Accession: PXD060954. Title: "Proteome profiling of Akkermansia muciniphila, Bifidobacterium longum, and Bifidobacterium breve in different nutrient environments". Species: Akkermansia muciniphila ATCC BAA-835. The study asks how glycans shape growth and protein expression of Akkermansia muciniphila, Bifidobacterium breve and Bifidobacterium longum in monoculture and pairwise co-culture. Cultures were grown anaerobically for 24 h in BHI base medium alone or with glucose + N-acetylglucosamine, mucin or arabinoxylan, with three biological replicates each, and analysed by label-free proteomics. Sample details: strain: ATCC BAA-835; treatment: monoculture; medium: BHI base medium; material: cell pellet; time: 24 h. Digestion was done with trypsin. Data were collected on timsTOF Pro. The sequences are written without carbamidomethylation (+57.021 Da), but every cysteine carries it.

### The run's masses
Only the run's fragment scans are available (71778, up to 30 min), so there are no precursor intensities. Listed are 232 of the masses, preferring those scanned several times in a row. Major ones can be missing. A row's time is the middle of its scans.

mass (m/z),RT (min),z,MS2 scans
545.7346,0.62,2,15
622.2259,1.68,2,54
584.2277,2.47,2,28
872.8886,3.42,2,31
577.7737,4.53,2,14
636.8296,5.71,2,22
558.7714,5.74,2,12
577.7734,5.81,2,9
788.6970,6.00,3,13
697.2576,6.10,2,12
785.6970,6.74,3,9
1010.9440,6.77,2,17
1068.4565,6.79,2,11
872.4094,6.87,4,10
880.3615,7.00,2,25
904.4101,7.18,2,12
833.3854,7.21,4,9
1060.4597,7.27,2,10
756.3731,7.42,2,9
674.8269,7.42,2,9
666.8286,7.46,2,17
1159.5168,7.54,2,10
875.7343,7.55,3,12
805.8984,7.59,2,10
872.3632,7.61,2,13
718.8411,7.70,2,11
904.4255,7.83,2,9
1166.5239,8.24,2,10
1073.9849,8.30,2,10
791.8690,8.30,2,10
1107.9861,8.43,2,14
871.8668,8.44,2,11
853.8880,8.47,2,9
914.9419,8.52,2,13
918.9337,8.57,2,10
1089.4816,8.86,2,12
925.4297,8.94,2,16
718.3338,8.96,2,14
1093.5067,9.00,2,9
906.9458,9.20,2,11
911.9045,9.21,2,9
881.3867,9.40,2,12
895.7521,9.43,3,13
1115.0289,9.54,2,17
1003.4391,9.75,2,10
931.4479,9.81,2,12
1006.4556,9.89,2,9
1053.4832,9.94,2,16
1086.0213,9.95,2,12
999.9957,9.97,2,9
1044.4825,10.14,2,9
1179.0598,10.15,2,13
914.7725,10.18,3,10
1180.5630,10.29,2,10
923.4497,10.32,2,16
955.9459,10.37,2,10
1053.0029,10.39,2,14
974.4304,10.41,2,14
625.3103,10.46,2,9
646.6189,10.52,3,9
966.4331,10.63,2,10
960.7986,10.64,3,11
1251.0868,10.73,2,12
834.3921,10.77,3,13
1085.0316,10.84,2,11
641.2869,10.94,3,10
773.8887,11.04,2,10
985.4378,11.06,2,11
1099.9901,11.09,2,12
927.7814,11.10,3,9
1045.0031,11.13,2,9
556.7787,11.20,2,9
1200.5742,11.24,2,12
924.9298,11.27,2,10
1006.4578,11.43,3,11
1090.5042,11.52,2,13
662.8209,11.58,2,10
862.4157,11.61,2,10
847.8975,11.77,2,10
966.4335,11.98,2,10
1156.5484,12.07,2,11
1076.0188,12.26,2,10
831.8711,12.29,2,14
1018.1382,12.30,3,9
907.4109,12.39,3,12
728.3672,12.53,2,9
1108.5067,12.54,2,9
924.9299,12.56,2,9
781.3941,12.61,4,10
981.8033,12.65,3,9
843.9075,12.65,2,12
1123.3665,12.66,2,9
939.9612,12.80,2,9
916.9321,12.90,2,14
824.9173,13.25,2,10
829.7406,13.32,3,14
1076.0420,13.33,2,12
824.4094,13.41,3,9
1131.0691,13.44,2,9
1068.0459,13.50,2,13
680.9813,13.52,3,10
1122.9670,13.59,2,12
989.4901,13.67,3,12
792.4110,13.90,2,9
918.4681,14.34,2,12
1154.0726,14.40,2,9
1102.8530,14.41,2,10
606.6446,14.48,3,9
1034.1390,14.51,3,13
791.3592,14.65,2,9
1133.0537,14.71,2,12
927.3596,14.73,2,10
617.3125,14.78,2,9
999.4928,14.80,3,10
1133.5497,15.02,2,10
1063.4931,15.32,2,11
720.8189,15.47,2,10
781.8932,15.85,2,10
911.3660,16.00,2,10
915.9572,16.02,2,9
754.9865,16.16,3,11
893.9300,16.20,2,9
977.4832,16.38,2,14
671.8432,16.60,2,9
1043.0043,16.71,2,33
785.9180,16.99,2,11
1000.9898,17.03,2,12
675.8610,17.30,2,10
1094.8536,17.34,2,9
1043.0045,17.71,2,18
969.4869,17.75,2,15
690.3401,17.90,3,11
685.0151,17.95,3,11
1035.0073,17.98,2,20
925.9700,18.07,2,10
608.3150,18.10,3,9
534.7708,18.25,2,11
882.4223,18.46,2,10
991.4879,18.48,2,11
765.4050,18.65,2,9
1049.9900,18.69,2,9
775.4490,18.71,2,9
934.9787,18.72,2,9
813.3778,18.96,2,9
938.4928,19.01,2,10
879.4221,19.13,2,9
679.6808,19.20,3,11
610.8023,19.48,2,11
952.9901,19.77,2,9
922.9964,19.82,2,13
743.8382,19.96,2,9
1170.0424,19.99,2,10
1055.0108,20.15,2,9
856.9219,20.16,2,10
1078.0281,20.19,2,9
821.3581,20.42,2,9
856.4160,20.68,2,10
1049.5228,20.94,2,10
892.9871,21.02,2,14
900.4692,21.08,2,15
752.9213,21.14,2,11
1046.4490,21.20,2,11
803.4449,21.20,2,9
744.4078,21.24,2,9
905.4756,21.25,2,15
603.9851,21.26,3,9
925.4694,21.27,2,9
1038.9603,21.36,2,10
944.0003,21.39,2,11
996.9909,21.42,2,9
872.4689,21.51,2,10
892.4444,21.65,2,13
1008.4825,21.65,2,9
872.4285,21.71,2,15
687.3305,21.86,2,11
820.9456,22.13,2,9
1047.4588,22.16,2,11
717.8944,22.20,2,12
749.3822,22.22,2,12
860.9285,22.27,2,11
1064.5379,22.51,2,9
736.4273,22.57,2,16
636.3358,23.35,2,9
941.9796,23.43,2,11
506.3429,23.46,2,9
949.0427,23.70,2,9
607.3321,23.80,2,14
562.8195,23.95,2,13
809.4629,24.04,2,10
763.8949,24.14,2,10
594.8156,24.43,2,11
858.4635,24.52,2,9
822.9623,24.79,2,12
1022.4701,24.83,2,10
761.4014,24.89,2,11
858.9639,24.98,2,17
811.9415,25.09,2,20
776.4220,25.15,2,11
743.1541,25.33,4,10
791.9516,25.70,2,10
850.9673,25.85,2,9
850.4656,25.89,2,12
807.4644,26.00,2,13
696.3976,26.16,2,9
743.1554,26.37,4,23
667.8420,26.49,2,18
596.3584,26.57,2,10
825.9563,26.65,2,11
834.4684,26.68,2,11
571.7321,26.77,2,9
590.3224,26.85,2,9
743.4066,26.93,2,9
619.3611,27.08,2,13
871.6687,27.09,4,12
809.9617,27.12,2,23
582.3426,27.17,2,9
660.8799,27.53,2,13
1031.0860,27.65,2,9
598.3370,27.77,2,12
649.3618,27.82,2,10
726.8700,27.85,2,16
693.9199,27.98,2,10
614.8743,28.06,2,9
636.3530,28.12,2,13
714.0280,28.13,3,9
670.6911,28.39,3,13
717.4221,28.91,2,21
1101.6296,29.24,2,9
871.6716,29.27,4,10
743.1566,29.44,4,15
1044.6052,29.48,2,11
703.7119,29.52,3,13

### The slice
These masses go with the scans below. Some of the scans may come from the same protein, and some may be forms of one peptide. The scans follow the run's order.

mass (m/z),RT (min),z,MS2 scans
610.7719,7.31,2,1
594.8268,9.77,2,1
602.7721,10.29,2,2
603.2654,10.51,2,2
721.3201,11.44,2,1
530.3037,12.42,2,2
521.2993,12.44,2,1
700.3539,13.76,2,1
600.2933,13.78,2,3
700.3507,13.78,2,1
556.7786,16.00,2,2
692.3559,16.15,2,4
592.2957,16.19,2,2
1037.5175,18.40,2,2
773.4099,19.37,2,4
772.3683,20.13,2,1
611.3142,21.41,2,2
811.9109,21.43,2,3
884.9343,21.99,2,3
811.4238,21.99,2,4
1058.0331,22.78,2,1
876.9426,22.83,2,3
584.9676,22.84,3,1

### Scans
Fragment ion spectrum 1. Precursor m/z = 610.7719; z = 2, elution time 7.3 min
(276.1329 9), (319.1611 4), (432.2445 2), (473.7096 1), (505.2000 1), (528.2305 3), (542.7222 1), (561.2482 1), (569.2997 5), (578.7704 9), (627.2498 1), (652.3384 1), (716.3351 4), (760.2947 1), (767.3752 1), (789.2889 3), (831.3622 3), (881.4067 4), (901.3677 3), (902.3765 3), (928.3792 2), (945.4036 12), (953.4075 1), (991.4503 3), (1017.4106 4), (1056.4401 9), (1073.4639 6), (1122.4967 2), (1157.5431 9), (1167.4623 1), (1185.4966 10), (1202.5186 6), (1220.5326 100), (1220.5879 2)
Matched peaks: 319.1611 -> y3 +DGK | 432.2445 -> y4 +I | 569.2997 -> y5 +H | 716.3351 -> y6 +M(+15.99) | 831.3622 -> y7 +D | 945.4036 -> y8 +N | 1073.4639 -> y9 +Q | 276.1329 -> b2 +FQ | 505.2000 -> b4 +ND | 789.2889 -> b6 +M(+15.99)H | 902.3765 -> b7 +I | 1017.4106 -> b8 +D | 652.3384 -> y6-CH4SO | 881.4067 -> y8-CH4SO | 928.3792 -> y8-NH3 | 1056.4401 -> y9-NH3 | 528.2305 -> y9-H2O 2+ | 953.4075 -> b8-CH4SO | 578.7704 -> p-CH4SO 2+ | 1220.5326 -> p
Call: FQNDM(+15.99)HIDGK
Match confidence: firm
From: Polymer-forming cytoskeletal protein (Amuc_1317, B2URQ6)

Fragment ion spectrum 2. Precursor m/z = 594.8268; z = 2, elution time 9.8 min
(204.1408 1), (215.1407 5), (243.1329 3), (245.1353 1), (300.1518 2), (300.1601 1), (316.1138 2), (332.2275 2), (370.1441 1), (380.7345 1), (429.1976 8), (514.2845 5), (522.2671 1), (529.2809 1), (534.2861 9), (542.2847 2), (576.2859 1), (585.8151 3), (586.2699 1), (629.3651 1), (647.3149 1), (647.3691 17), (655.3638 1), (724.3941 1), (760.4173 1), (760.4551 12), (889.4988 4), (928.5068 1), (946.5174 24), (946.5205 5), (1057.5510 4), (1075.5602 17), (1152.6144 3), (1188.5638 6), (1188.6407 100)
Matched peaks: 332.2275 -> y3 +KGK | 534.2861 -> y5 +SD | 647.3691 -> y6 +I | 760.4551 -> y7 +I | 380.7345 -> y7 2+ | 889.4988 -> y8 +E | 946.5205 -> y9 +G | 1075.5602 -> y10 +E | 243.1329 -> b2 +IE | 300.1518 -> b3 +G | 429.1976 -> b4 +E | 542.2847 -> b5 +I | 655.3638 -> b6 +I | 629.3651 -> y6-H2O | 928.5068 -> y9-H2O | 1057.5510 -> y10-H2O | 529.2809 -> y10-H2O 2+ | 724.3941 -> b7-H2O | 215.1407 -> a2 | 514.2845 -> a5 | 585.8151 -> p-H2O 2+ | 1188.6407 -> p | 316.1138 -> internal EGE
Call: IEGEIISDKGK
Match confidence: firm
From: Polymer-forming cytoskeletal protein (Amuc_1317, B2URQ6)

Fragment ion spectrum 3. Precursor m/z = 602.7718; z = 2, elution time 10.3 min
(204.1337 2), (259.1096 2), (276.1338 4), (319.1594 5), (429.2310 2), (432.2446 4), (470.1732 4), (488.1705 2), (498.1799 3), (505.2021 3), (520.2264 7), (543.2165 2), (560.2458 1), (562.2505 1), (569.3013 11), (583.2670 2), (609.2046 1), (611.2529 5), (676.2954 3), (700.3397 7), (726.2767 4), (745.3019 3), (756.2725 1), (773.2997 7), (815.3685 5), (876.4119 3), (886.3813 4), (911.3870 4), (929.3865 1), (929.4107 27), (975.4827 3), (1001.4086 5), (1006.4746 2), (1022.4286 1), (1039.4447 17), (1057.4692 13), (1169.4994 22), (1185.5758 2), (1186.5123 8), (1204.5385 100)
Compared with scan 1, this peptide measures about 16.00 Da lighter. Recurring here: that scan's b2, b4, y3, y4 and y5. Shifted by that mass: scan 1's b6 to 773.2997, b7 to 886.3813, b8 to 1001.4086, y6 to 700.3397, y7 to 815.3685.
Matched peaks: 204.1337 -> y2 +GK | 319.1594 -> y3 +D | 432.2446 -> y4 +I | 569.3013 -> y5 +H | 700.3397 -> y6 +M | 815.3685 -> y7 +D | 929.4107 -> y8 +N | 1057.4692 -> y9 +Q | 276.1338 -> b2 +FQ | 505.2021 -> b4 +ND | 773.2997 -> b6 +MH | 886.3813 -> b7 +I | 1001.4086 -> b8 +D | 259.1096 -> b2-NH3 | 488.1705 -> b4-NH3 | 756.2725 -> b6-NH3 | 745.3019 -> a6 | 1204.5385 -> p
Call: FQNDMHIDGK
Match confidence: firm
From: Polymer-forming cytoskeletal protein (Amuc_1317, B2URQ6)

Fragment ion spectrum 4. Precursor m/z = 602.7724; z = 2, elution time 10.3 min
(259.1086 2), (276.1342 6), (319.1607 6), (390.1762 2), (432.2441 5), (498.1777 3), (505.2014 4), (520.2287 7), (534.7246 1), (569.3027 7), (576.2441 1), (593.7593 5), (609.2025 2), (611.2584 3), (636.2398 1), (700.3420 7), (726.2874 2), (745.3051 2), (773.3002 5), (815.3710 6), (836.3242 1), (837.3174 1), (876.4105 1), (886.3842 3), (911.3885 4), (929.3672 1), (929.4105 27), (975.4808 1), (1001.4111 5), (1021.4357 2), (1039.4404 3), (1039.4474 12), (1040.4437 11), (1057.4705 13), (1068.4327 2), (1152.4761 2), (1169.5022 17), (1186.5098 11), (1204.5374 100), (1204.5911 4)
The same precursor as scan 3 and at about the same time. Shared peaks include that scan's b8, y3, y4, y5, y6, y7, y8 and y9.
Matched peaks: 319.1607 -> y3 +DGK | 432.2441 -> y4 +I | 569.3027 -> y5 +H | 700.3420 -> y6 +M | 815.3710 -> y7 +D | 929.4105 -> y8 +N | 1057.4705 -> y9 +Q | 276.1342 -> b2 +FQ | 390.1762 -> b3 +N | 505.2014 -> b4 +D | 636.2398 -> b5 +M | 773.3002 -> b6 +H | 886.3842 -> b7 +I | 1001.4111 -> b8 +D | 520.2287 -> y9-H2O 2+ | 259.1086 -> b2-NH3 | 745.3051 -> a6 | 1204.5374 -> p | 498.1777 -> internal NDMH
Call: FQNDMHIDGK
Match confidence: firm
From: Polymer-forming cytoskeletal protein (Amuc_1317, B2URQ6)

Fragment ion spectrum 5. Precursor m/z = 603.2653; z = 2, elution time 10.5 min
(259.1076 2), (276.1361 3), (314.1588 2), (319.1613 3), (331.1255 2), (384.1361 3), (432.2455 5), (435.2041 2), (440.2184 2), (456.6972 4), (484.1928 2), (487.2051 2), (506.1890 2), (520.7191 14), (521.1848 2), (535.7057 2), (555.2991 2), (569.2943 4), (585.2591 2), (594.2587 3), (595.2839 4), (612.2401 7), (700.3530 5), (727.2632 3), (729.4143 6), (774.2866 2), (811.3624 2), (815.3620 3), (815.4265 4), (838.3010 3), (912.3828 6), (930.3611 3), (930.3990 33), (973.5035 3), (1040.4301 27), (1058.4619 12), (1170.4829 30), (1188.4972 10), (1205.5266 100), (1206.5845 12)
Against scan 4, the neutral mass is about 0.99 Da heavier. The peaks in common include scan 4's b2, y3, y4, y5, y6 and y7. Moved by the same mass: scan 4's b4 to 506.1890, b6 to 774.2866, y8 to 930.3990, y9 to 1058.4619.
Matched peaks: 319.1613 -> y3 +DGK | 432.2455 -> y4 +I | 569.2943 -> y5 +H | 700.3530 -> y6 +M | 815.3620 -> y7 +D | 930.3990 -> y8 +N(+0.98) | 1058.4619 -> y9 +Q | 276.1361 -> b2 +FQ | 506.1890 -> b4 +N(+0.98)D | 774.2866 -> b6 +MH | 912.3828 -> y8-H2O | 456.6972 -> y8-H2O 2+ | 1040.4301 -> y9-H2O | 520.7191 -> y9-H2O 2+ | 259.1076 -> b2-NH3 | 594.2587 -> p-H2O 2+ | 1205.5266 -> p | 384.1361 -> internal DMH
Call: FQN(+0.98)DMHIDGK
Match confidence: firm
From: Polymer-forming cytoskeletal protein (Amuc_1317, B2URQ6)

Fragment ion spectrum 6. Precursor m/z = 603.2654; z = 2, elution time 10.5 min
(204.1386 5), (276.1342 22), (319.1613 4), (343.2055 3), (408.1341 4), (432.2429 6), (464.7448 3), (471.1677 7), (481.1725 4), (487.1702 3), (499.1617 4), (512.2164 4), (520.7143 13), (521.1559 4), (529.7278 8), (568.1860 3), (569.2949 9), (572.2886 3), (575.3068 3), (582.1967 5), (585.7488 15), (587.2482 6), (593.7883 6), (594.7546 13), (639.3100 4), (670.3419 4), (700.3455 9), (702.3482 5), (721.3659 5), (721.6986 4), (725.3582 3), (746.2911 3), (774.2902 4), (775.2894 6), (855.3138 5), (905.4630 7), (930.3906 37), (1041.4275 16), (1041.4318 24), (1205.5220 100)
Same precursor as scan 5 and at about the same time. Shared peaks include scan 5's b2, b6, y3, y4, y5, y6 and y8.
Matched peaks: 319.1613 -> y3 +DGK | 432.2429 -> y4 +I | 569.2949 -> y5 +H | 700.3455 -> y6 +M | 930.3906 -> y8 +N(+0.98)D | 529.7278 -> y9 2+ +Q | 276.1342 -> b2 +FQ | 774.2902 -> b6 | 1041.4318 -> y9-NH3 | 1041.4275 -> b9-H2O | 746.2911 -> a6 | 594.7546 -> p-NH3 2+ | 1205.5220 -> p | 499.1617 -> internal N(+0.98)DMH
Call: FQN(+0.98)DMHIDGK
Match confidence: good
From: Polymer-forming cytoskeletal protein (Amuc_1317, B2URQ6)

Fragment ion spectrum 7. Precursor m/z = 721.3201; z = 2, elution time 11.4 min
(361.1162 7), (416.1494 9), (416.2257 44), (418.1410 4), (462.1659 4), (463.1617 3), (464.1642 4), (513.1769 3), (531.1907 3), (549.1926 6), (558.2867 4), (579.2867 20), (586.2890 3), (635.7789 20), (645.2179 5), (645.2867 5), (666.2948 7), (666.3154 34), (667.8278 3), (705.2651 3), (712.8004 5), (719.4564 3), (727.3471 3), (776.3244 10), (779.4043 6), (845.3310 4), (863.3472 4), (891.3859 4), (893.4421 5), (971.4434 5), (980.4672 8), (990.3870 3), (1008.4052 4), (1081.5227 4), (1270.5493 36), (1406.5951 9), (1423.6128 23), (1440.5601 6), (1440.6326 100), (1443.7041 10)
Matched peaks: 416.2257 -> y4 | 579.2867 -> y5 +Y | 666.3154 -> y6 +S | 779.4043 -> y7 +L | 893.4421 -> y8 +N | 980.4672 -> y9 +S | 1081.5227 -> y10 +T | 361.1162 -> b3 +MND | 462.1659 -> b4 +T | 549.1926 -> b5 +S | 776.3244 -> b7 +NL | 863.3472 -> b8 +S | 531.1907 -> b5-H2O | 645.2179 -> b6-H2O | 845.3310 -> b8-H2O | 1008.4052 -> b9-H2O | 712.8004 -> p-NH3 2+
Call: MNDTSNLSYPGSR
Match confidence: firm
From: Phosphomethylpyrimidine synthase (thiC, B2UN46)

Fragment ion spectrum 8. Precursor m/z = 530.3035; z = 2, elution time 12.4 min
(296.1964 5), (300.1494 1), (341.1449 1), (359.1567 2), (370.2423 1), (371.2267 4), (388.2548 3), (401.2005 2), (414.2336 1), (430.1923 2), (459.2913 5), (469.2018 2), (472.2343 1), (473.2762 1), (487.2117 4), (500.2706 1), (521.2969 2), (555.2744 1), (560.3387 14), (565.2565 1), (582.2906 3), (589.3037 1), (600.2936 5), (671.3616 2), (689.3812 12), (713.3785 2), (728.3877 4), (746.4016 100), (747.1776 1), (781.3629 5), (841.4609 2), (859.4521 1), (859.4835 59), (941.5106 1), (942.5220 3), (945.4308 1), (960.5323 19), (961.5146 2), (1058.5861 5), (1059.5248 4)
Matched peaks: 388.2548 -> y3 +QIK | 459.2913 -> y4 +A | 560.3387 -> y5 +T | 689.3812 -> y6 +E | 746.4016 -> y7 +G | 859.4835 -> y8 +I | 960.5323 -> y9 +T | 371.2267 -> b4 | 500.2706 -> b5 +E | 370.2423 -> y3-H2O | 728.3877 -> y7-H2O | 942.5220 -> y9-H2O | 296.1964 -> b3-H2O | 521.2969 -> p-H2O 2+ | 359.1567 -> internal GETA | 401.2005 -> internal TIGE | 414.2336 -> internal TAQI | 430.1923 -> internal ETAQ
Call: VTIGETAQIK
Match confidence: firm
From: Polymer-forming cytoskeletal protein (Amuc_1317, B2URQ6)

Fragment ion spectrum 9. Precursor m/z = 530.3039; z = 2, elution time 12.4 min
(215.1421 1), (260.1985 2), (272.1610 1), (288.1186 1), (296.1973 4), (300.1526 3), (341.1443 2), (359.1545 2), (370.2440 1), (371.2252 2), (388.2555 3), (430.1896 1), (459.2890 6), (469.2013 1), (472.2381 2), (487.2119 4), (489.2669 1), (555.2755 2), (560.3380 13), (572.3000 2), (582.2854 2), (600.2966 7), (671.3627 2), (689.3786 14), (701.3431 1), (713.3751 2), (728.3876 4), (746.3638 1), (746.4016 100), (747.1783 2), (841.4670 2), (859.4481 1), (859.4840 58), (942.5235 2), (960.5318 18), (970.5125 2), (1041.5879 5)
The same precursor as scan 8 and at about the same time. Recurring here: that scan's b4, y3, y4, y5, y6, y7, y8 and y9.
Matched peaks: 260.1985 -> y2 +IK | 388.2555 -> y3 +Q | 459.2890 -> y4 +A | 560.3380 -> y5 +T | 689.3786 -> y6 +E | 746.4016 -> y7 +G | 859.4840 -> y8 +I | 960.5318 -> y9 +T | 371.2252 -> b4 | 370.2440 -> y3-H2O | 272.1610 -> y5-NH3 2+ | 671.3627 -> y6-H2O | 728.3876 -> y7-H2O | 841.4670 -> y8-H2O | 942.5235 -> y9-H2O | 296.1973 -> b3-H2O | 288.1186 -> internal GET | 300.1526 -> internal IGE | 359.1545 -> internal GETA | 430.1896 -> internal ETAQ
Call: VTIGETAQIK
Match confidence: firm
From: Polymer-forming cytoskeletal protein (Amuc_1317, B2URQ6)

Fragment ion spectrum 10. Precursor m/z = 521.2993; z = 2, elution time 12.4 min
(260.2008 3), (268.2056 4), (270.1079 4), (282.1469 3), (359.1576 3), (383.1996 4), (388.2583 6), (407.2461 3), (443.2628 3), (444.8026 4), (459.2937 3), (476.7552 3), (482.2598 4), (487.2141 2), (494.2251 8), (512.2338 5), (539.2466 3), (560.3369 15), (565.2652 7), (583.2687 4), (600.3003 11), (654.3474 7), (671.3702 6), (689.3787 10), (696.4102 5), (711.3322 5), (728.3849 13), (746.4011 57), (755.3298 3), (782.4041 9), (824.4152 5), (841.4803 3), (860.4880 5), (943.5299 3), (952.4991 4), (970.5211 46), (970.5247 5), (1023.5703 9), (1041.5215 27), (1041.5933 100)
Matched peaks: none made
Call: no confident match

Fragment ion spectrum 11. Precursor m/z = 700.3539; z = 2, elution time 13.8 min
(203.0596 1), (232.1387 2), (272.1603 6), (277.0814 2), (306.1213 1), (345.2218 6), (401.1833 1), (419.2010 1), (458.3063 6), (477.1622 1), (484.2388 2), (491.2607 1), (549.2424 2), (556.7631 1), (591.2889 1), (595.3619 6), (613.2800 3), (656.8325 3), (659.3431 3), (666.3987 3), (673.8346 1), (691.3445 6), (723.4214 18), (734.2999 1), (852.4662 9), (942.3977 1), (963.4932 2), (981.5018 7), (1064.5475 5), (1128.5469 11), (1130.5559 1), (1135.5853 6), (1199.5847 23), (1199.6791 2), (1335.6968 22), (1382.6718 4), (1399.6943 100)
Matched peaks: 232.1387 -> y2 +GR | 345.2218 -> y3 +L | 458.3063 -> y4 +L | 595.3619 -> y5 +H | 666.3987 -> y6 +A | 723.4214 -> y7 +G | 852.4662 -> y8 +E | 981.5018 -> y9 +E | 491.2607 -> y9 2+ | 1128.5469 -> y10 +M(+15.99) | 1199.5847 -> y11 +A | 656.8325 -> y12 2+ +L | 272.1603 -> b3 +SLA | 419.2010 -> b4 +M(+15.99) | 734.2999 -> b7 +EEG | 942.3977 -> b9 +AH | 963.4932 -> y9-H2O | 1064.5475 -> y10-CH4SO | 1135.5853 -> y11-CH4SO | 591.2889 -> y11-H2O 2+ | 401.1833 -> b4-H2O | 484.2388 -> b5-CH4SO | 613.2800 -> b6-CH4SO | 691.3445 -> p-H2O 2+ | 1399.6943 -> p | 477.1622 -> internal AM(+15.99)EE
Call: SLAM(+15.99)EEGAHLLGR
Match confidence: firm
From: Polymer-forming cytoskeletal protein (Amuc_1317, B2URQ6)

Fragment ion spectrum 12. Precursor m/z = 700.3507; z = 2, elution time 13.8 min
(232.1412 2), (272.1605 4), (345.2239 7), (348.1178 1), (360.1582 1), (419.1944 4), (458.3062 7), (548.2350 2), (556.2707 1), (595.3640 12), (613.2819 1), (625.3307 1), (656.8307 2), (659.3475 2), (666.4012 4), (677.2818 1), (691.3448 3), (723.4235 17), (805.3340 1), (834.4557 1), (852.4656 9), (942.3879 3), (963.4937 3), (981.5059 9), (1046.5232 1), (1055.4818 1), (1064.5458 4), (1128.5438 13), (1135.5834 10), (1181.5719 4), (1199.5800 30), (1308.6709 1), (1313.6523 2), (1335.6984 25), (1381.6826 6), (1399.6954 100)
The same precursor as scan 11 and at about the same time. Shared peaks include scan 11's y5, y6, y7, y8, y9, y10, y11 and y12 2+.
Matched peaks: 232.1412 -> y2 +GR | 345.2239 -> y3 +L | 458.3062 -> y4 +L | 595.3640 -> y5 +H | 666.4012 -> y6 +A | 723.4235 -> y7 +G | 852.4656 -> y8 +E | 981.5059 -> y9 +E | 1128.5438 -> y10 +M(+15.99) | 1199.5800 -> y11 +A | 656.8307 -> y12 2+ +L | 272.1605 -> b3 +SLA | 419.1944 -> b4 +M(+15.99) | 548.2350 -> b5 +E | 677.2818 -> b6 +E | 805.3340 -> b8 +GA | 942.3879 -> b9 +H | 1055.4818 -> b10 +L | 834.4557 -> y8-H2O | 963.4937 -> y9-H2O | 1064.5458 -> y10-CH4SO | 1135.5834 -> y11-CH4SO | 1181.5719 -> y11-H2O | 613.2819 -> b6-CH4SO | 691.3448 -> p-H2O 2+ | 1399.6954 -> p
Call: SLAM(+15.99)EEGAHLLGR
Match confidence: firm
From: Polymer-forming cytoskeletal protein (Amuc_1317, B2URQ6)

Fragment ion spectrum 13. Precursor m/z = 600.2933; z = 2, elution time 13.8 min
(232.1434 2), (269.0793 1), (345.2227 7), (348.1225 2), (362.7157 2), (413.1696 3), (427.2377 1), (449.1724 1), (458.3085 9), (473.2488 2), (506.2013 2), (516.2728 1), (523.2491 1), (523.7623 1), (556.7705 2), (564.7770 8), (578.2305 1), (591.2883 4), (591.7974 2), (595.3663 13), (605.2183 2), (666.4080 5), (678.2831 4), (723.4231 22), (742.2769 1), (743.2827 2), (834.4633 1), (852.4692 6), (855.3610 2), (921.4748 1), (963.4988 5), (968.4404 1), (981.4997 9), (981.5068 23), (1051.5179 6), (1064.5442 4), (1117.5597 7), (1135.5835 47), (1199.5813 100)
Compared with scan 12, the neutral mass is about 200.11 Da lighter. The peaks in common include scan 12's y2, y3, y4, y5, y6, y7, y8 and y9. Moved by the same mass: that scan's b5 to 348.1225 (b3 here), b8 to 605.2183 (b6 here), b9 to 742.2769 (b7 here), b10 to 855.3610 (b8 here).
Matched peaks: 232.1434 -> y2 +GR | 345.2227 -> y3 +L | 458.3085 -> y4 +L | 595.3663 -> y5 +H | 666.4080 -> y6 +A | 723.4231 -> y7 +G | 852.4692 -> y8 +E | 981.5068 -> y9 +E | 564.7770 -> y10 2+ +M(+15.99) | 348.1225 -> b3 +AM(+15.99)E | 605.2183 -> b6 +EGA | 742.2769 -> b7 +H | 855.3610 -> b8 +L | 968.4404 -> b9 +L | 834.4633 -> y8-H2O | 963.4988 -> y9-H2O | 1064.5442 -> y10-CH4SO | 678.2831 -> b7-CH4SO | 591.2883 -> p-H2O 2+ | 1199.5813 -> p
Call: AM(+15.99)EEGAHLLGR
Match confidence: firm
From: Polymer-forming cytoskeletal protein (Amuc_1317, B2URQ6)

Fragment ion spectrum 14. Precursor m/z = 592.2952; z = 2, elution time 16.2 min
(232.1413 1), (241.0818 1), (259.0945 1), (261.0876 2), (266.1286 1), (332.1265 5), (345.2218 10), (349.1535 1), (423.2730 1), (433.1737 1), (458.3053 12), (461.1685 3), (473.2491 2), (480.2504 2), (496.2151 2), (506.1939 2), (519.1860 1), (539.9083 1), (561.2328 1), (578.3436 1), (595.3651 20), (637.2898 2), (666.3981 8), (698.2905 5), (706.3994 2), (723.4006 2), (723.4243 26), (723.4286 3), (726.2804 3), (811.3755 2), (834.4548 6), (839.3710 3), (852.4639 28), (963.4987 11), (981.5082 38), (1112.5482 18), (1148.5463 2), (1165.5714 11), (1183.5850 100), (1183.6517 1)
Relative to scan 13, this peptide measures about 16.00 Da lighter. Shared peaks include that scan's y2, y3, y4, y5, y6, y7, y8 and y9. Moved by the same mass: scan 13's b3 to 332.1265, b7 to 726.2804, b8 to 839.3710.
Matched peaks: 232.1413 -> y2 +GR | 345.2218 -> y3 +L | 458.3053 -> y4 +L | 595.3651 -> y5 +H | 666.3981 -> y6 +A | 723.4243 -> y7 +G | 852.4639 -> y8 +E | 981.5082 -> y9 +E | 1112.5482 -> y10 +M | 332.1265 -> b3 +AME | 461.1685 -> b4 +E | 726.2804 -> b7 +GAH | 839.3710 -> b8 +L | 578.3436 -> y5-NH3 | 706.3994 -> y7-NH3 | 834.4548 -> y8-H2O | 963.4987 -> y9-H2O | 433.1737 -> a4 | 698.2905 -> a7 | 811.3755 -> a8 | 1183.5850 -> p | 261.0876 -> internal ME
Call: AMEEGAHLLGR
Match confidence: firm
From: Polymer-forming cytoskeletal protein (Amuc_1317, B2URQ6)

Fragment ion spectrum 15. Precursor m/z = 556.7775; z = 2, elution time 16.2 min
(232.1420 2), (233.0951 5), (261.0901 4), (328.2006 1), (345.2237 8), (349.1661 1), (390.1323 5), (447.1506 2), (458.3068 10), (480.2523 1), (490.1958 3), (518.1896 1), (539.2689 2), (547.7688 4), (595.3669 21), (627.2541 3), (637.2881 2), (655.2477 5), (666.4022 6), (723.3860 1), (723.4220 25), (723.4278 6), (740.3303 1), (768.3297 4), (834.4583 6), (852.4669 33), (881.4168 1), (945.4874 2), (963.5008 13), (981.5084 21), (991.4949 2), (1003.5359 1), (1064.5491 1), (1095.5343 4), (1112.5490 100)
Relative to scan 14, this peptide measures about 71.04 Da lighter. Shared peaks include that scan's y2, y3, y4, y5, y6, y7, y8 and y9. Shifted by that mass: scan 14's b3 to 261.0901 (b2 here), b4 to 390.1323 (b3 here), b7 to 655.2477 (b6 here), b8 to 768.3297 (b7 here).
Matched peaks: 232.1420 -> y2 +GR | 345.2237 -> y3 +L | 458.3068 -> y4 +L | 595.3669 -> y5 +H | 666.4022 -> y6 +A | 723.4278 -> y7 +G | 852.4669 -> y8 +E | 981.5084 -> y9 +E | 261.0901 -> b2 +ME | 390.1323 -> b3 +E | 447.1506 -> b4 +G | 518.1896 -> b5 +A | 655.2477 -> b6 +H | 768.3297 -> b7 +L | 881.4168 -> b8 +L | 328.2006 -> y3-NH3 | 834.4583 -> y8-H2O | 963.5008 -> y9-H2O | 233.0951 -> a2 | 490.1958 -> a5 | 627.2541 -> a6 | 547.7688 -> p-H2O 2+ | 1112.5490 -> p
Call: MEEGAHLLGR
Match confidence: firm
From: Polymer-forming cytoskeletal protein (Amuc_1317, B2URQ6)

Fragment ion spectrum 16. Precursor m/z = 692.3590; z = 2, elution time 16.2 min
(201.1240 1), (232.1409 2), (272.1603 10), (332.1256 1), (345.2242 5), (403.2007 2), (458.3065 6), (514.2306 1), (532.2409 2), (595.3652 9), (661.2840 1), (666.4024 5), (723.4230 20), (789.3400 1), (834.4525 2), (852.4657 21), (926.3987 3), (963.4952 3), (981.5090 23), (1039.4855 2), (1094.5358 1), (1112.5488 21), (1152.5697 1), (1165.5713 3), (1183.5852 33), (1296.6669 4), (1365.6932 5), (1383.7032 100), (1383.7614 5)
Against scan 12, the neutral mass is about 15.98 Da lighter. The peaks in common include scan 12's y2, y3, y4, y5, y6, y7, y8 and y9. Moved by the same mass: that scan's b4 to 403.2007, b5 to 532.2409, b6 to 661.2840, b8 to 789.3400, b9 to 926.3987.
Matched peaks: 232.1409 -> y2 +GR | 345.2242 -> y3 +L | 458.3065 -> y4 +L | 595.3652 -> y5 +H | 666.4024 -> y6 +A | 723.4230 -> y7 +G | 852.4657 -> y8 +E | 981.5090 -> y9 +E | 1112.5488 -> y10 +M | 1183.5852 -> y11 +A | 1296.6669 -> y12 +L | 201.1240 -> b2 +SL | 272.1603 -> b3 +A | 403.2007 -> b4 +M | 532.2409 -> b5 +E | 661.2840 -> b6 +E | 789.3400 -> b8 +GA | 926.3987 -> b9 +H | 1039.4855 -> b10 +L | 1152.5697 -> b11 +L | 834.4525 -> y8-H2O | 963.4952 -> y9-H2O | 1094.5358 -> y10-H2O | 1165.5713 -> y11-H2O | 514.2306 -> b5-H2O | 1383.7032 -> p | 332.1256 -> internal AME
Call: SLAMEEGAHLLGR
Match confidence: good
From: Polymer-forming cytoskeletal protein (Amuc_1317, B2URQ6)

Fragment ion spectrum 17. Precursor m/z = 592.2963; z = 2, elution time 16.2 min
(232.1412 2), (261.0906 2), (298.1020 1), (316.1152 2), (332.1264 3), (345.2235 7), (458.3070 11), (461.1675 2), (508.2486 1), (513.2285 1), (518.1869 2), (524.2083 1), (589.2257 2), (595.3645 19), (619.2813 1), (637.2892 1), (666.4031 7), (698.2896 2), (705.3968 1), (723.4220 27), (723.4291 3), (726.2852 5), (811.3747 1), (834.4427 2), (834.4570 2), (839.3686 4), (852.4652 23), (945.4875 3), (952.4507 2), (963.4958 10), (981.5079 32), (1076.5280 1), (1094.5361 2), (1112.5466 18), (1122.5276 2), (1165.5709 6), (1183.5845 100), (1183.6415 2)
Same precursor as scan 14 and at about the same time. The peaks in common include scan 14's y3, y4, y5, y6, y7, y8, y9 and y10.
Matched peaks: 232.1412 -> y2 +GR | 345.2235 -> y3 +L | 458.3070 -> y4 +L | 595.3645 -> y5 +H | 666.4031 -> y6 +A | 723.4291 -> y7 +G | 852.4652 -> y8 +E | 981.5079 -> y9 +E | 1112.5466 -> y10 +M | 332.1264 -> b3 +AME | 461.1675 -> b4 +E | 518.1869 -> b5 +G | 589.2257 -> b6 +A | 726.2852 -> b7 +H | 839.3686 -> b8 +L | 952.4507 -> b9 +L | 834.4570 -> y8-H2O | 963.4958 -> y9-H2O | 1094.5361 -> y10-H2O | 698.2896 -> a7 | 811.3747 -> a8 | 1183.5845 -> p | 261.0906 -> internal ME | 298.1020 -> internal EEG-H2O | 316.1152 -> internal EEG
Call: AMEEGAHLLGR
Match confidence: firm
From: Polymer-forming cytoskeletal protein (Amuc_1317, B2URQ6)

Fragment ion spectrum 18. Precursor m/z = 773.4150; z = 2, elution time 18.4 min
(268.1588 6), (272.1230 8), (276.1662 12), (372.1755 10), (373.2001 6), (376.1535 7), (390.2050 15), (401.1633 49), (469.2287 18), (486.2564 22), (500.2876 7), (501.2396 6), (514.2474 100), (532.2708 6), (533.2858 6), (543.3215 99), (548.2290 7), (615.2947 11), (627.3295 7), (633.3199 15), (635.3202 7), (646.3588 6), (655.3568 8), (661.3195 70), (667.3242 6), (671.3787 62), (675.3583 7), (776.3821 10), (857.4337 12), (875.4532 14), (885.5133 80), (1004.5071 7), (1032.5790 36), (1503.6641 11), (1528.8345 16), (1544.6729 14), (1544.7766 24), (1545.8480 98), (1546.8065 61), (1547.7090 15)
Matched peaks: 276.1662 -> y2 +TR | 543.3215 -> y5 +PAV | 671.3787 -> y6 +Q | 885.5133 -> y8 +IT | 1032.5790 -> y9 +F | 272.1230 -> b3 +AAE | 401.1633 -> b4 +E | 514.2474 -> b5 +L | 661.3195 -> b6 +F | 875.4532 -> b8 +IT | 857.4337 -> b8-H2O | 486.2564 -> a5 | 633.3199 -> a6 | 372.1755 -> internal EEL
Call: AAEELFITQPAVTR
Match confidence: firm
From: Transcriptional regulator, LysR family (Amuc_0701, B2UQ03)

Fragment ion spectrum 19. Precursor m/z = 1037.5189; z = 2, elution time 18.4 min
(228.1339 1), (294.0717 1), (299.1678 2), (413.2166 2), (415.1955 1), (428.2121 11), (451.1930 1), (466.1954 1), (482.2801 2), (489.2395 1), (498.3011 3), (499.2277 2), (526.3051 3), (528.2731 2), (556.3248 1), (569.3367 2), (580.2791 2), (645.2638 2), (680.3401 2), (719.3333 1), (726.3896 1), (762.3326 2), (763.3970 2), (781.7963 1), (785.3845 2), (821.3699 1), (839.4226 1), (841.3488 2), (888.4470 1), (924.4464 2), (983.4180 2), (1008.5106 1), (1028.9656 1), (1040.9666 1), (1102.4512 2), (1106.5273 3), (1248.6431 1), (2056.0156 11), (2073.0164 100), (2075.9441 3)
Matched peaks: 1106.5273 -> y10 | 888.4470 -> y17 2+ | 228.1339 -> b2 +IN | 299.1678 -> b3 +A | 413.2166 -> b4 +N | 526.3051 -> b5 +I | 680.3401 -> b7-NH3 | 1008.5106 -> b11-NH3
Call: INANIGNSALGSSIEEEVEK
Match confidence: good
From: Phosphomethylpyrimidine synthase (thiC, B2UN46)

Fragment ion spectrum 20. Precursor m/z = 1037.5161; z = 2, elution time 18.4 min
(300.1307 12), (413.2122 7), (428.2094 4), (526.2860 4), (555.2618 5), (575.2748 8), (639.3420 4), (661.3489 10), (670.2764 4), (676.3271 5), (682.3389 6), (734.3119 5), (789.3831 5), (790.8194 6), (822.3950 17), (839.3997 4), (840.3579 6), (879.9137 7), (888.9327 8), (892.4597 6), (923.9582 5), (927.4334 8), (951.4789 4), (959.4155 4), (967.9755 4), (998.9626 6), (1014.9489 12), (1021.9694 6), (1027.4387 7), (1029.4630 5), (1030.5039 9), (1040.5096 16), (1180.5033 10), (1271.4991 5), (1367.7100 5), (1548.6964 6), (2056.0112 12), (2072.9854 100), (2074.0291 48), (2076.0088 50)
Matched peaks: 923.9582 -> y18 2+ | 413.2122 -> b4 | 822.3950 -> y16-H2O 2+ | 879.9137 -> y17-NH3 2+ | 951.4789 -> b10-NH3 | 2074.0291 -> p
Call: INANIGNSALGSSIEEEVEK
Match confidence: tentative
From: Phosphomethylpyrimidine synthase (thiC, B2UN46), if the peptide is right

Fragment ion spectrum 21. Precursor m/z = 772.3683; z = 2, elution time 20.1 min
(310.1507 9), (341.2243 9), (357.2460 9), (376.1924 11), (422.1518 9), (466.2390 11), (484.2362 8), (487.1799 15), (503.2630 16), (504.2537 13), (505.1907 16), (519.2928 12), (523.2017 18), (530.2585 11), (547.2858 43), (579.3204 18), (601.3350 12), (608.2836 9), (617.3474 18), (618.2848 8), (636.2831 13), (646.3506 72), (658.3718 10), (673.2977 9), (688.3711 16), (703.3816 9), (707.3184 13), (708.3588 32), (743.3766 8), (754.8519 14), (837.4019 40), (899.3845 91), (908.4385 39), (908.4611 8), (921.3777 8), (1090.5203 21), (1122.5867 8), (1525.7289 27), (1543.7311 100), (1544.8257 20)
Matched peaks: 466.2390 -> y4 | 579.3204 -> y5 +I | 708.3588 -> y6 +E | 837.4019 -> y7 +E | 908.4385 -> y8 +A | 422.1518 -> b3 +EYE | 523.2017 -> b4 +T | 636.2831 -> b5 +L | 707.3184 -> b6 +A | 505.1907 -> b4-H2O | 608.2836 -> a5
Call: EYETLAEEISFGR
Match confidence: firm
From: Transcriptional regulator, LysR family (Amuc_0701, B2UQ03)

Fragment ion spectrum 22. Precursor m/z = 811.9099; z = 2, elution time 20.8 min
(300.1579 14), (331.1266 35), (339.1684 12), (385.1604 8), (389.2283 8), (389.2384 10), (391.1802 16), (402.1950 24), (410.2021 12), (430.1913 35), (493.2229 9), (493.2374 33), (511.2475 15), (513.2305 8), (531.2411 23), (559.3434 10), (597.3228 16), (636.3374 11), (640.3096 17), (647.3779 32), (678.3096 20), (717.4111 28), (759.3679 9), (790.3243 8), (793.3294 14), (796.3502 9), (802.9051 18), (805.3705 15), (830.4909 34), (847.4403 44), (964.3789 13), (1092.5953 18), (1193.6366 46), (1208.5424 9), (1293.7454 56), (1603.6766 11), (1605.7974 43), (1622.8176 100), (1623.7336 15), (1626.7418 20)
Matched peaks: 389.2384 -> y3 +EIK | 559.3434 -> y5 +GI | 717.4111 -> y7 +AS | 830.4909 -> y8 +L | 1092.5953 -> y10 +N(+0.98)F | 1193.6366 -> y11 +T | 597.3228 -> y11 2+ | 331.1266 -> b3 +TDN | 430.1913 -> b4 +V | 531.2411 -> b5 +T | 793.3294 -> b7 +N(+0.98)F | 513.2305 -> b5-H2O | 402.1950 -> a4 | 802.9051 -> p-H2O 2+ | 1622.8176 -> p
Call: TDNVTN(+0.98)FLASGIEIK
Match confidence: good
From: Polymer-forming cytoskeletal protein (Amuc_1317, B2URQ6)

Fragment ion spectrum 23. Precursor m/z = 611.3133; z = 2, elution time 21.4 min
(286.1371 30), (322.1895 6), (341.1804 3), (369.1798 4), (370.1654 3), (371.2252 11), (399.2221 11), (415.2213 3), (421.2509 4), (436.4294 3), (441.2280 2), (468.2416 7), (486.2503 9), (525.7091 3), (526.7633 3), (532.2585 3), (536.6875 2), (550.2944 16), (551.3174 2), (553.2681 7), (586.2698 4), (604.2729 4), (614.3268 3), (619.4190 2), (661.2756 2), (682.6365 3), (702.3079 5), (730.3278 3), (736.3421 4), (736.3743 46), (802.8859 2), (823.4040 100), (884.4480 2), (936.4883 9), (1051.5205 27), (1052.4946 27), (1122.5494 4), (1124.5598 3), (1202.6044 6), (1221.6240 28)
Matched peaks: 322.1895 -> y2 +FR | 421.2509 -> y3 +V | 550.2944 -> y4 +E | 736.3743 -> y5 +W | 823.4040 -> y6 +S | 936.4883 -> y7 +L | 1051.5205 -> y8 +D | 1122.5494 -> y9 +A | 286.1371 -> b3 +VAD | 399.2221 -> b4 +L | 486.2503 -> b5 +S | 553.2681 -> y9-NH3 2+ | 468.2416 -> b5-H2O | 371.2252 -> a4 | 1221.6240 -> p
Call: VADLSWEVFR
Match confidence: firm
From: Phosphomethylpyrimidine synthase (thiC, B2UN46)

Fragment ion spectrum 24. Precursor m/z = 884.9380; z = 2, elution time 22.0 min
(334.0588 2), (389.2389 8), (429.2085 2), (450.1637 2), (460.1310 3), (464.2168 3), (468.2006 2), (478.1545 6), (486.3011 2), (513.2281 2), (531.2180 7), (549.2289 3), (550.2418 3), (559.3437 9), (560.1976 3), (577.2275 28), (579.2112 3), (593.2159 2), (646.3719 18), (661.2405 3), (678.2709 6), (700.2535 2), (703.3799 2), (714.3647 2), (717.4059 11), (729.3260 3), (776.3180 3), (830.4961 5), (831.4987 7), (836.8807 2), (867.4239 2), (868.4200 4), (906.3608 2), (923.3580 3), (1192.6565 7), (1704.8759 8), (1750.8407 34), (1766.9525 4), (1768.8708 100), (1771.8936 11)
Relative to scan 22, this peptide measures about 146.06 Da heavier. The peaks in common include scan 22's y3, y5, y7 and y8.
Matched peaks: 389.2389 -> y3 +EIK | 559.3437 -> y5 +GI | 646.3719 -> y6 +S | 717.4059 -> y7 +A | 830.4961 -> y8 +L | 1192.6565 -> y11 +TNF | 703.3799 -> y13 2+ +NV | 478.1545 -> b4 | 577.2275 -> b5 +V | 678.2709 -> b6 +T | 513.2281 -> b5-CH4SO | 560.1976 -> b5-NH3 | 661.2405 -> b6-NH3 | 450.1637 -> a4 | 549.2289 -> a5 | 1768.8708 -> p | 429.2085 -> internal NVTN
Call: M(+15.99)TDNVTNFLASGIEIK
Match confidence: firm
From: Polymer-forming cytoskeletal protein (Amuc_1317, B2URQ6)

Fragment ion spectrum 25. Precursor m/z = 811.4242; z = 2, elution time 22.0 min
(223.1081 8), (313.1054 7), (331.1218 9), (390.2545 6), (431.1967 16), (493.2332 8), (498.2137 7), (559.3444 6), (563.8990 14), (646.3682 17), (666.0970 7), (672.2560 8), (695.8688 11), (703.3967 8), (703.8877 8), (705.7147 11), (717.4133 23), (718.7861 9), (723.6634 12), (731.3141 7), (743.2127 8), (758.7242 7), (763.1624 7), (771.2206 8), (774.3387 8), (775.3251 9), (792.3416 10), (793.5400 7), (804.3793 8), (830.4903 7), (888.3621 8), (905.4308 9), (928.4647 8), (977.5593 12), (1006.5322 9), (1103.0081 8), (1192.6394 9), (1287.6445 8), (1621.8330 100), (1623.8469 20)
Compared with scan 22, the neutral mass is about 0.97 Da lighter. Recurring here: scan 22's b3, y5, y7 and y8. Shifted by that mass: scan 22's b7 to 792.3416, y11 to 1192.6394.
Matched peaks: 559.3444 -> y5 | 646.3682 -> y6 +S | 717.4133 -> y7 +A | 830.4903 -> y8 +L | 977.5593 -> y9 +F | 1192.6394 -> y11 +TN | 703.3967 -> y13 2+ +NV | 331.1218 -> b3 +TDN | 792.3416 -> b7 | 905.4308 -> b8 +L | 774.3387 -> b7-H2O | 775.3251 -> b7-NH3 | 1621.8330 -> p
Call: TDNVTNFLASGIEIK
Match confidence: firm
From: Polymer-forming cytoskeletal protein (Amuc_1317, B2URQ6)

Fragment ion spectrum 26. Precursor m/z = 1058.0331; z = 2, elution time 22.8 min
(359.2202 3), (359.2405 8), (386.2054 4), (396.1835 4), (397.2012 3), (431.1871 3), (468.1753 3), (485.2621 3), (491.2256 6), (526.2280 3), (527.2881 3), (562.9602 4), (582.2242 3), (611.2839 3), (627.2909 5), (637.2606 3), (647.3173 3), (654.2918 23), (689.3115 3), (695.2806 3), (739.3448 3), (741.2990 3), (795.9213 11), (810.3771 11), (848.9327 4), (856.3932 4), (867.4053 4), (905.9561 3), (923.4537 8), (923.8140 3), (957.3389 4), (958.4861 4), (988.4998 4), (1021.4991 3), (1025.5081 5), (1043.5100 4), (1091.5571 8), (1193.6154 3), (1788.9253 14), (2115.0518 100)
Matched peaks: 359.2405 -> y3 +AIR | 1091.5571 -> y9 | 1788.9253 -> y16 | 526.2280 -> b4 | 654.2918 -> b5 +Q | 810.3771 -> b7 +GV | 923.4537 -> b8 +I | 637.2606 -> b5-NH3 | 2115.0518 -> p | 491.2256 -> internal YAQQ
Call: YYAQQGVITPEMEFVAIR
Match confidence: good
From: Phosphomethylpyrimidine synthase (thiC, B2UN46)

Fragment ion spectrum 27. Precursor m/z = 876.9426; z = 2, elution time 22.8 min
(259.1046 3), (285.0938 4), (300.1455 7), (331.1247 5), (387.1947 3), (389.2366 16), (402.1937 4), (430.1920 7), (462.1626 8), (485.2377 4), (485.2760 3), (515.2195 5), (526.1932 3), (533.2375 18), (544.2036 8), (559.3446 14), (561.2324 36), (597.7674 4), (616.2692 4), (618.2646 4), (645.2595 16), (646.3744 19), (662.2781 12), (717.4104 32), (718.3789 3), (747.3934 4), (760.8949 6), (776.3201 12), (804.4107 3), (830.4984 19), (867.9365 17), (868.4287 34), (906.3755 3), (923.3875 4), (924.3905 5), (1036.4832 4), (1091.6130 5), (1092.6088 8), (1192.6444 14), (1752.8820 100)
Compared with scan 24, the neutral mass is about 15.99 Da lighter. Recurring here: that scan's y3, y5, y6, y7, y8 and y11. Shifted by that mass: scan 24's b4 to 462.1626, b5 to 561.2324, b6 to 662.2781.
Matched peaks: 389.2366 -> y3 +EIK | 559.3446 -> y5 +GI | 646.3744 -> y6 +S | 717.4104 -> y7 +A | 830.4984 -> y8 +L | 1091.6130 -> y10 +NF | 1192.6444 -> y11 +T | 760.8949 -> y14 2+ +DNV | 462.1626 -> b4 | 561.2324 -> b5 +V | 662.2781 -> b6 +T | 776.3201 -> b7 +N | 923.3875 -> b8 +F | 1036.4832 -> b9 +L | 544.2036 -> b5-NH3 | 645.2595 -> b6-NH3 | 906.3755 -> b8-NH3 | 533.2375 -> a5 | 867.9365 -> p-H2O 2+ | 868.4287 -> p-NH3 2+ | 1752.8820 -> p | 331.1247 -> internal TDN | 430.1920 -> internal TDNV | 924.3905 -> b8 isotope
Call: MTDNVTNFLASGIEIK
Match confidence: firm
From: Polymer-forming cytoskeletal protein (Amuc_1317, B2URQ6)

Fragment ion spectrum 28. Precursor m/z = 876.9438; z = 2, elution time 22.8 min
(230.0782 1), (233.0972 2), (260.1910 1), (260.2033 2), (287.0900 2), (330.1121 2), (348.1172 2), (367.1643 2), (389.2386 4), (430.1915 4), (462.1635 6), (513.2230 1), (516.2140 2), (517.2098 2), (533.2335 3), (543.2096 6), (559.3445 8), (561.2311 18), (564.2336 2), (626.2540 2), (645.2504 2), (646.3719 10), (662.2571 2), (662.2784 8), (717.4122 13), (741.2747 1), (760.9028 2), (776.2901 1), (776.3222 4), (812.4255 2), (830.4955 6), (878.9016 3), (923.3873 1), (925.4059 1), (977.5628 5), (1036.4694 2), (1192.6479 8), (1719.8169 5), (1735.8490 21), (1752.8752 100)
Same precursor as scan 27 and at about the same time. Shared peaks include scan 27's b9, y3, y5, y6, y7, y8, y11 and y14 2+.
Matched peaks: 389.2386 -> y3 +EIK | 559.3445 -> y5 +GI | 646.3719 -> y6 +S | 717.4122 -> y7 +A | 830.4955 -> y8 +L | 977.5628 -> y9 +F | 1192.6479 -> y11 +TN | 760.9028 -> y14 2+ +DNV | 233.0972 -> b2 +MT | 348.1172 -> b3 +D | 462.1635 -> b4 +N | 561.2311 -> b5 +V | 662.2784 -> b6 +T | 776.3222 -> b7 +N | 923.3873 -> b8 +F | 1036.4694 -> b9 +L | 330.1121 -> b3-H2O | 645.2504 -> b6-NH3 | 533.2335 -> a5 | 1752.8752 -> p | 430.1915 -> internal TDNV
Call: MTDNVTNFLASGIEIK
Match confidence: firm
From: Polymer-forming cytoskeletal protein (Amuc_1317, B2URQ6)

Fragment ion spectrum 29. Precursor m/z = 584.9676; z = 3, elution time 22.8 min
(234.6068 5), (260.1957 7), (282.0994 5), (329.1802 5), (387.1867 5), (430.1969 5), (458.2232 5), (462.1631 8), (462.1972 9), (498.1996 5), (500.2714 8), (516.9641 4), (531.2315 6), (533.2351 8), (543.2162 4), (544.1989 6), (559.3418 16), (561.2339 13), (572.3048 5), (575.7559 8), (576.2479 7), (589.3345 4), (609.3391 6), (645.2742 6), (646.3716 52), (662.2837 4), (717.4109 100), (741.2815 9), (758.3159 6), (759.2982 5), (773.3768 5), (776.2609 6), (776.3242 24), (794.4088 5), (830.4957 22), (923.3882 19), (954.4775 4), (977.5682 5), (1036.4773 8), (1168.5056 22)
Same neutral mass as scan 28, in a different charge state and at about the same time. The peaks in common include that scan's b7, b8, b9, y5, y6, y7, y8 and y9.
Matched peaks: 260.1957 -> y2 +IK | 559.3418 -> y5 +GIE | 646.3716 -> y6 +S | 717.4109 -> y7 +A | 830.4957 -> y8 +L | 977.5682 -> y9 +F | 462.1631 -> b4 | 561.2339 -> b5 +V | 662.2837 -> b6 +T | 776.3242 -> b7 +N | 923.3882 -> b8 +F | 1036.4773 -> b9 +L | 543.2162 -> b5-H2O | 544.1989 -> b5-NH3 | 758.3159 -> b7-H2O | 759.2982 -> b7-NH3 | 533.2351 -> a5 | 329.1802 -> internal LASG | 387.1867 -> internal SGIE
Call: MTDNVTNFLASGIEIK
Match confidence: firm
From: Polymer-forming cytoskeletal protein (Amuc_1317, B2URQ6)

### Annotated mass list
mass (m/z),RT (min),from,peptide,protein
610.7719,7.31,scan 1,FQNDM(+15.99)HIDGK,Polymer-forming cytoskeletal protein (B2URQ6)
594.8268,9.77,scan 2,IEGEIISDKGK,Polymer-forming cytoskeletal protein (B2URQ6)
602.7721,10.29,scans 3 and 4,FQNDMHIDGK,Polymer-forming cytoskeletal protein (B2URQ6)
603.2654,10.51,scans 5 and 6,FQN(+0.98)DMHIDGK,Polymer-forming cytoskeletal protein (B2URQ6)
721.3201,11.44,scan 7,MNDTSNLSYPGSR,thiC
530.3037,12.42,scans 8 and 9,VTIGETAQIK,Polymer-forming cytoskeletal protein (B2URQ6)
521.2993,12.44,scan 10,unknown,-
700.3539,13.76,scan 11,SLAM(+15.99)EEGAHLLGR,Polymer-forming cytoskeletal protein (B2URQ6)
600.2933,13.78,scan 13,AM(+15.99)EEGAHLLGR,Polymer-forming cytoskeletal protein (B2URQ6)
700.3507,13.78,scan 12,SLAM(+15.99)EEGAHLLGR,Polymer-forming cytoskeletal protein (B2URQ6)
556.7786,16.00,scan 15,MEEGAHLLGR,Polymer-forming cytoskeletal protein (B2URQ6)
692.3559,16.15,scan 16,SLAMEEGAHLLGR,Polymer-forming cytoskeletal protein (B2URQ6)
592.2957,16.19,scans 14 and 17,AMEEGAHLLGR,Polymer-forming cytoskeletal protein (B2URQ6)
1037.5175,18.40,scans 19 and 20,INANIGNSALGSSIEEEVEK,thiC
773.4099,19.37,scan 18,AAEELFITQPAVTR,"Transcriptional regulator, LysR family (B2UQ03)"
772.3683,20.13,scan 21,EYETLAEEISFGR,"Transcriptional regulator, LysR family (B2UQ03)"
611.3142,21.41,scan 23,VADLSWEVFR,thiC
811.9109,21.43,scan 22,TDNVTN(+0.98)FLASGIEIK,Polymer-forming cytoskeletal protein (B2URQ6)
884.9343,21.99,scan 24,M(+15.99)TDNVTNFLASGIEIK,Polymer-forming cytoskeletal protein (B2URQ6)
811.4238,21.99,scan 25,TDNVTNFLASGIEIK,Polymer-forming cytoskeletal protein (B2URQ6)
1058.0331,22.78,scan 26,YYAQQGVITPEMEFVAIR,thiC
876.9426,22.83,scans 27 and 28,MTDNVTNFLASGIEIK,Polymer-forming cytoskeletal protein (B2URQ6)
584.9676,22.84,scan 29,MTDNVTNFLASGIEIK,Polymer-forming cytoskeletal protein (B2URQ6)

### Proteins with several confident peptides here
- Scans 1, 2, 3, 4, 5, 6, 8, 9, 11, 12, 13, 14, 15, 16, 17, 22, 24, 25, 27, 28 and 29: 8 peptides of Polymer-forming cytoskeletal protein (Amuc_1317, B2URQ6). These scans cover residues 1-16, 21-51 and 90-102 of its 106 residues.
- Scans 7, 19, 23 and 26: 4 peptides of Phosphomethylpyrimidine synthase (thiC, B2UN46). These scans cover residues 1-13, 108-125, 240-259 and 311-320 of its 607 residues. Scan 20 may belong here too.
- Scans 18 and 21: 2 peptides of Transcriptional regulator, LysR family (Amuc_0701, B2UQ03). These scans cover residues 30-43 and 83-95 of its 307 residues.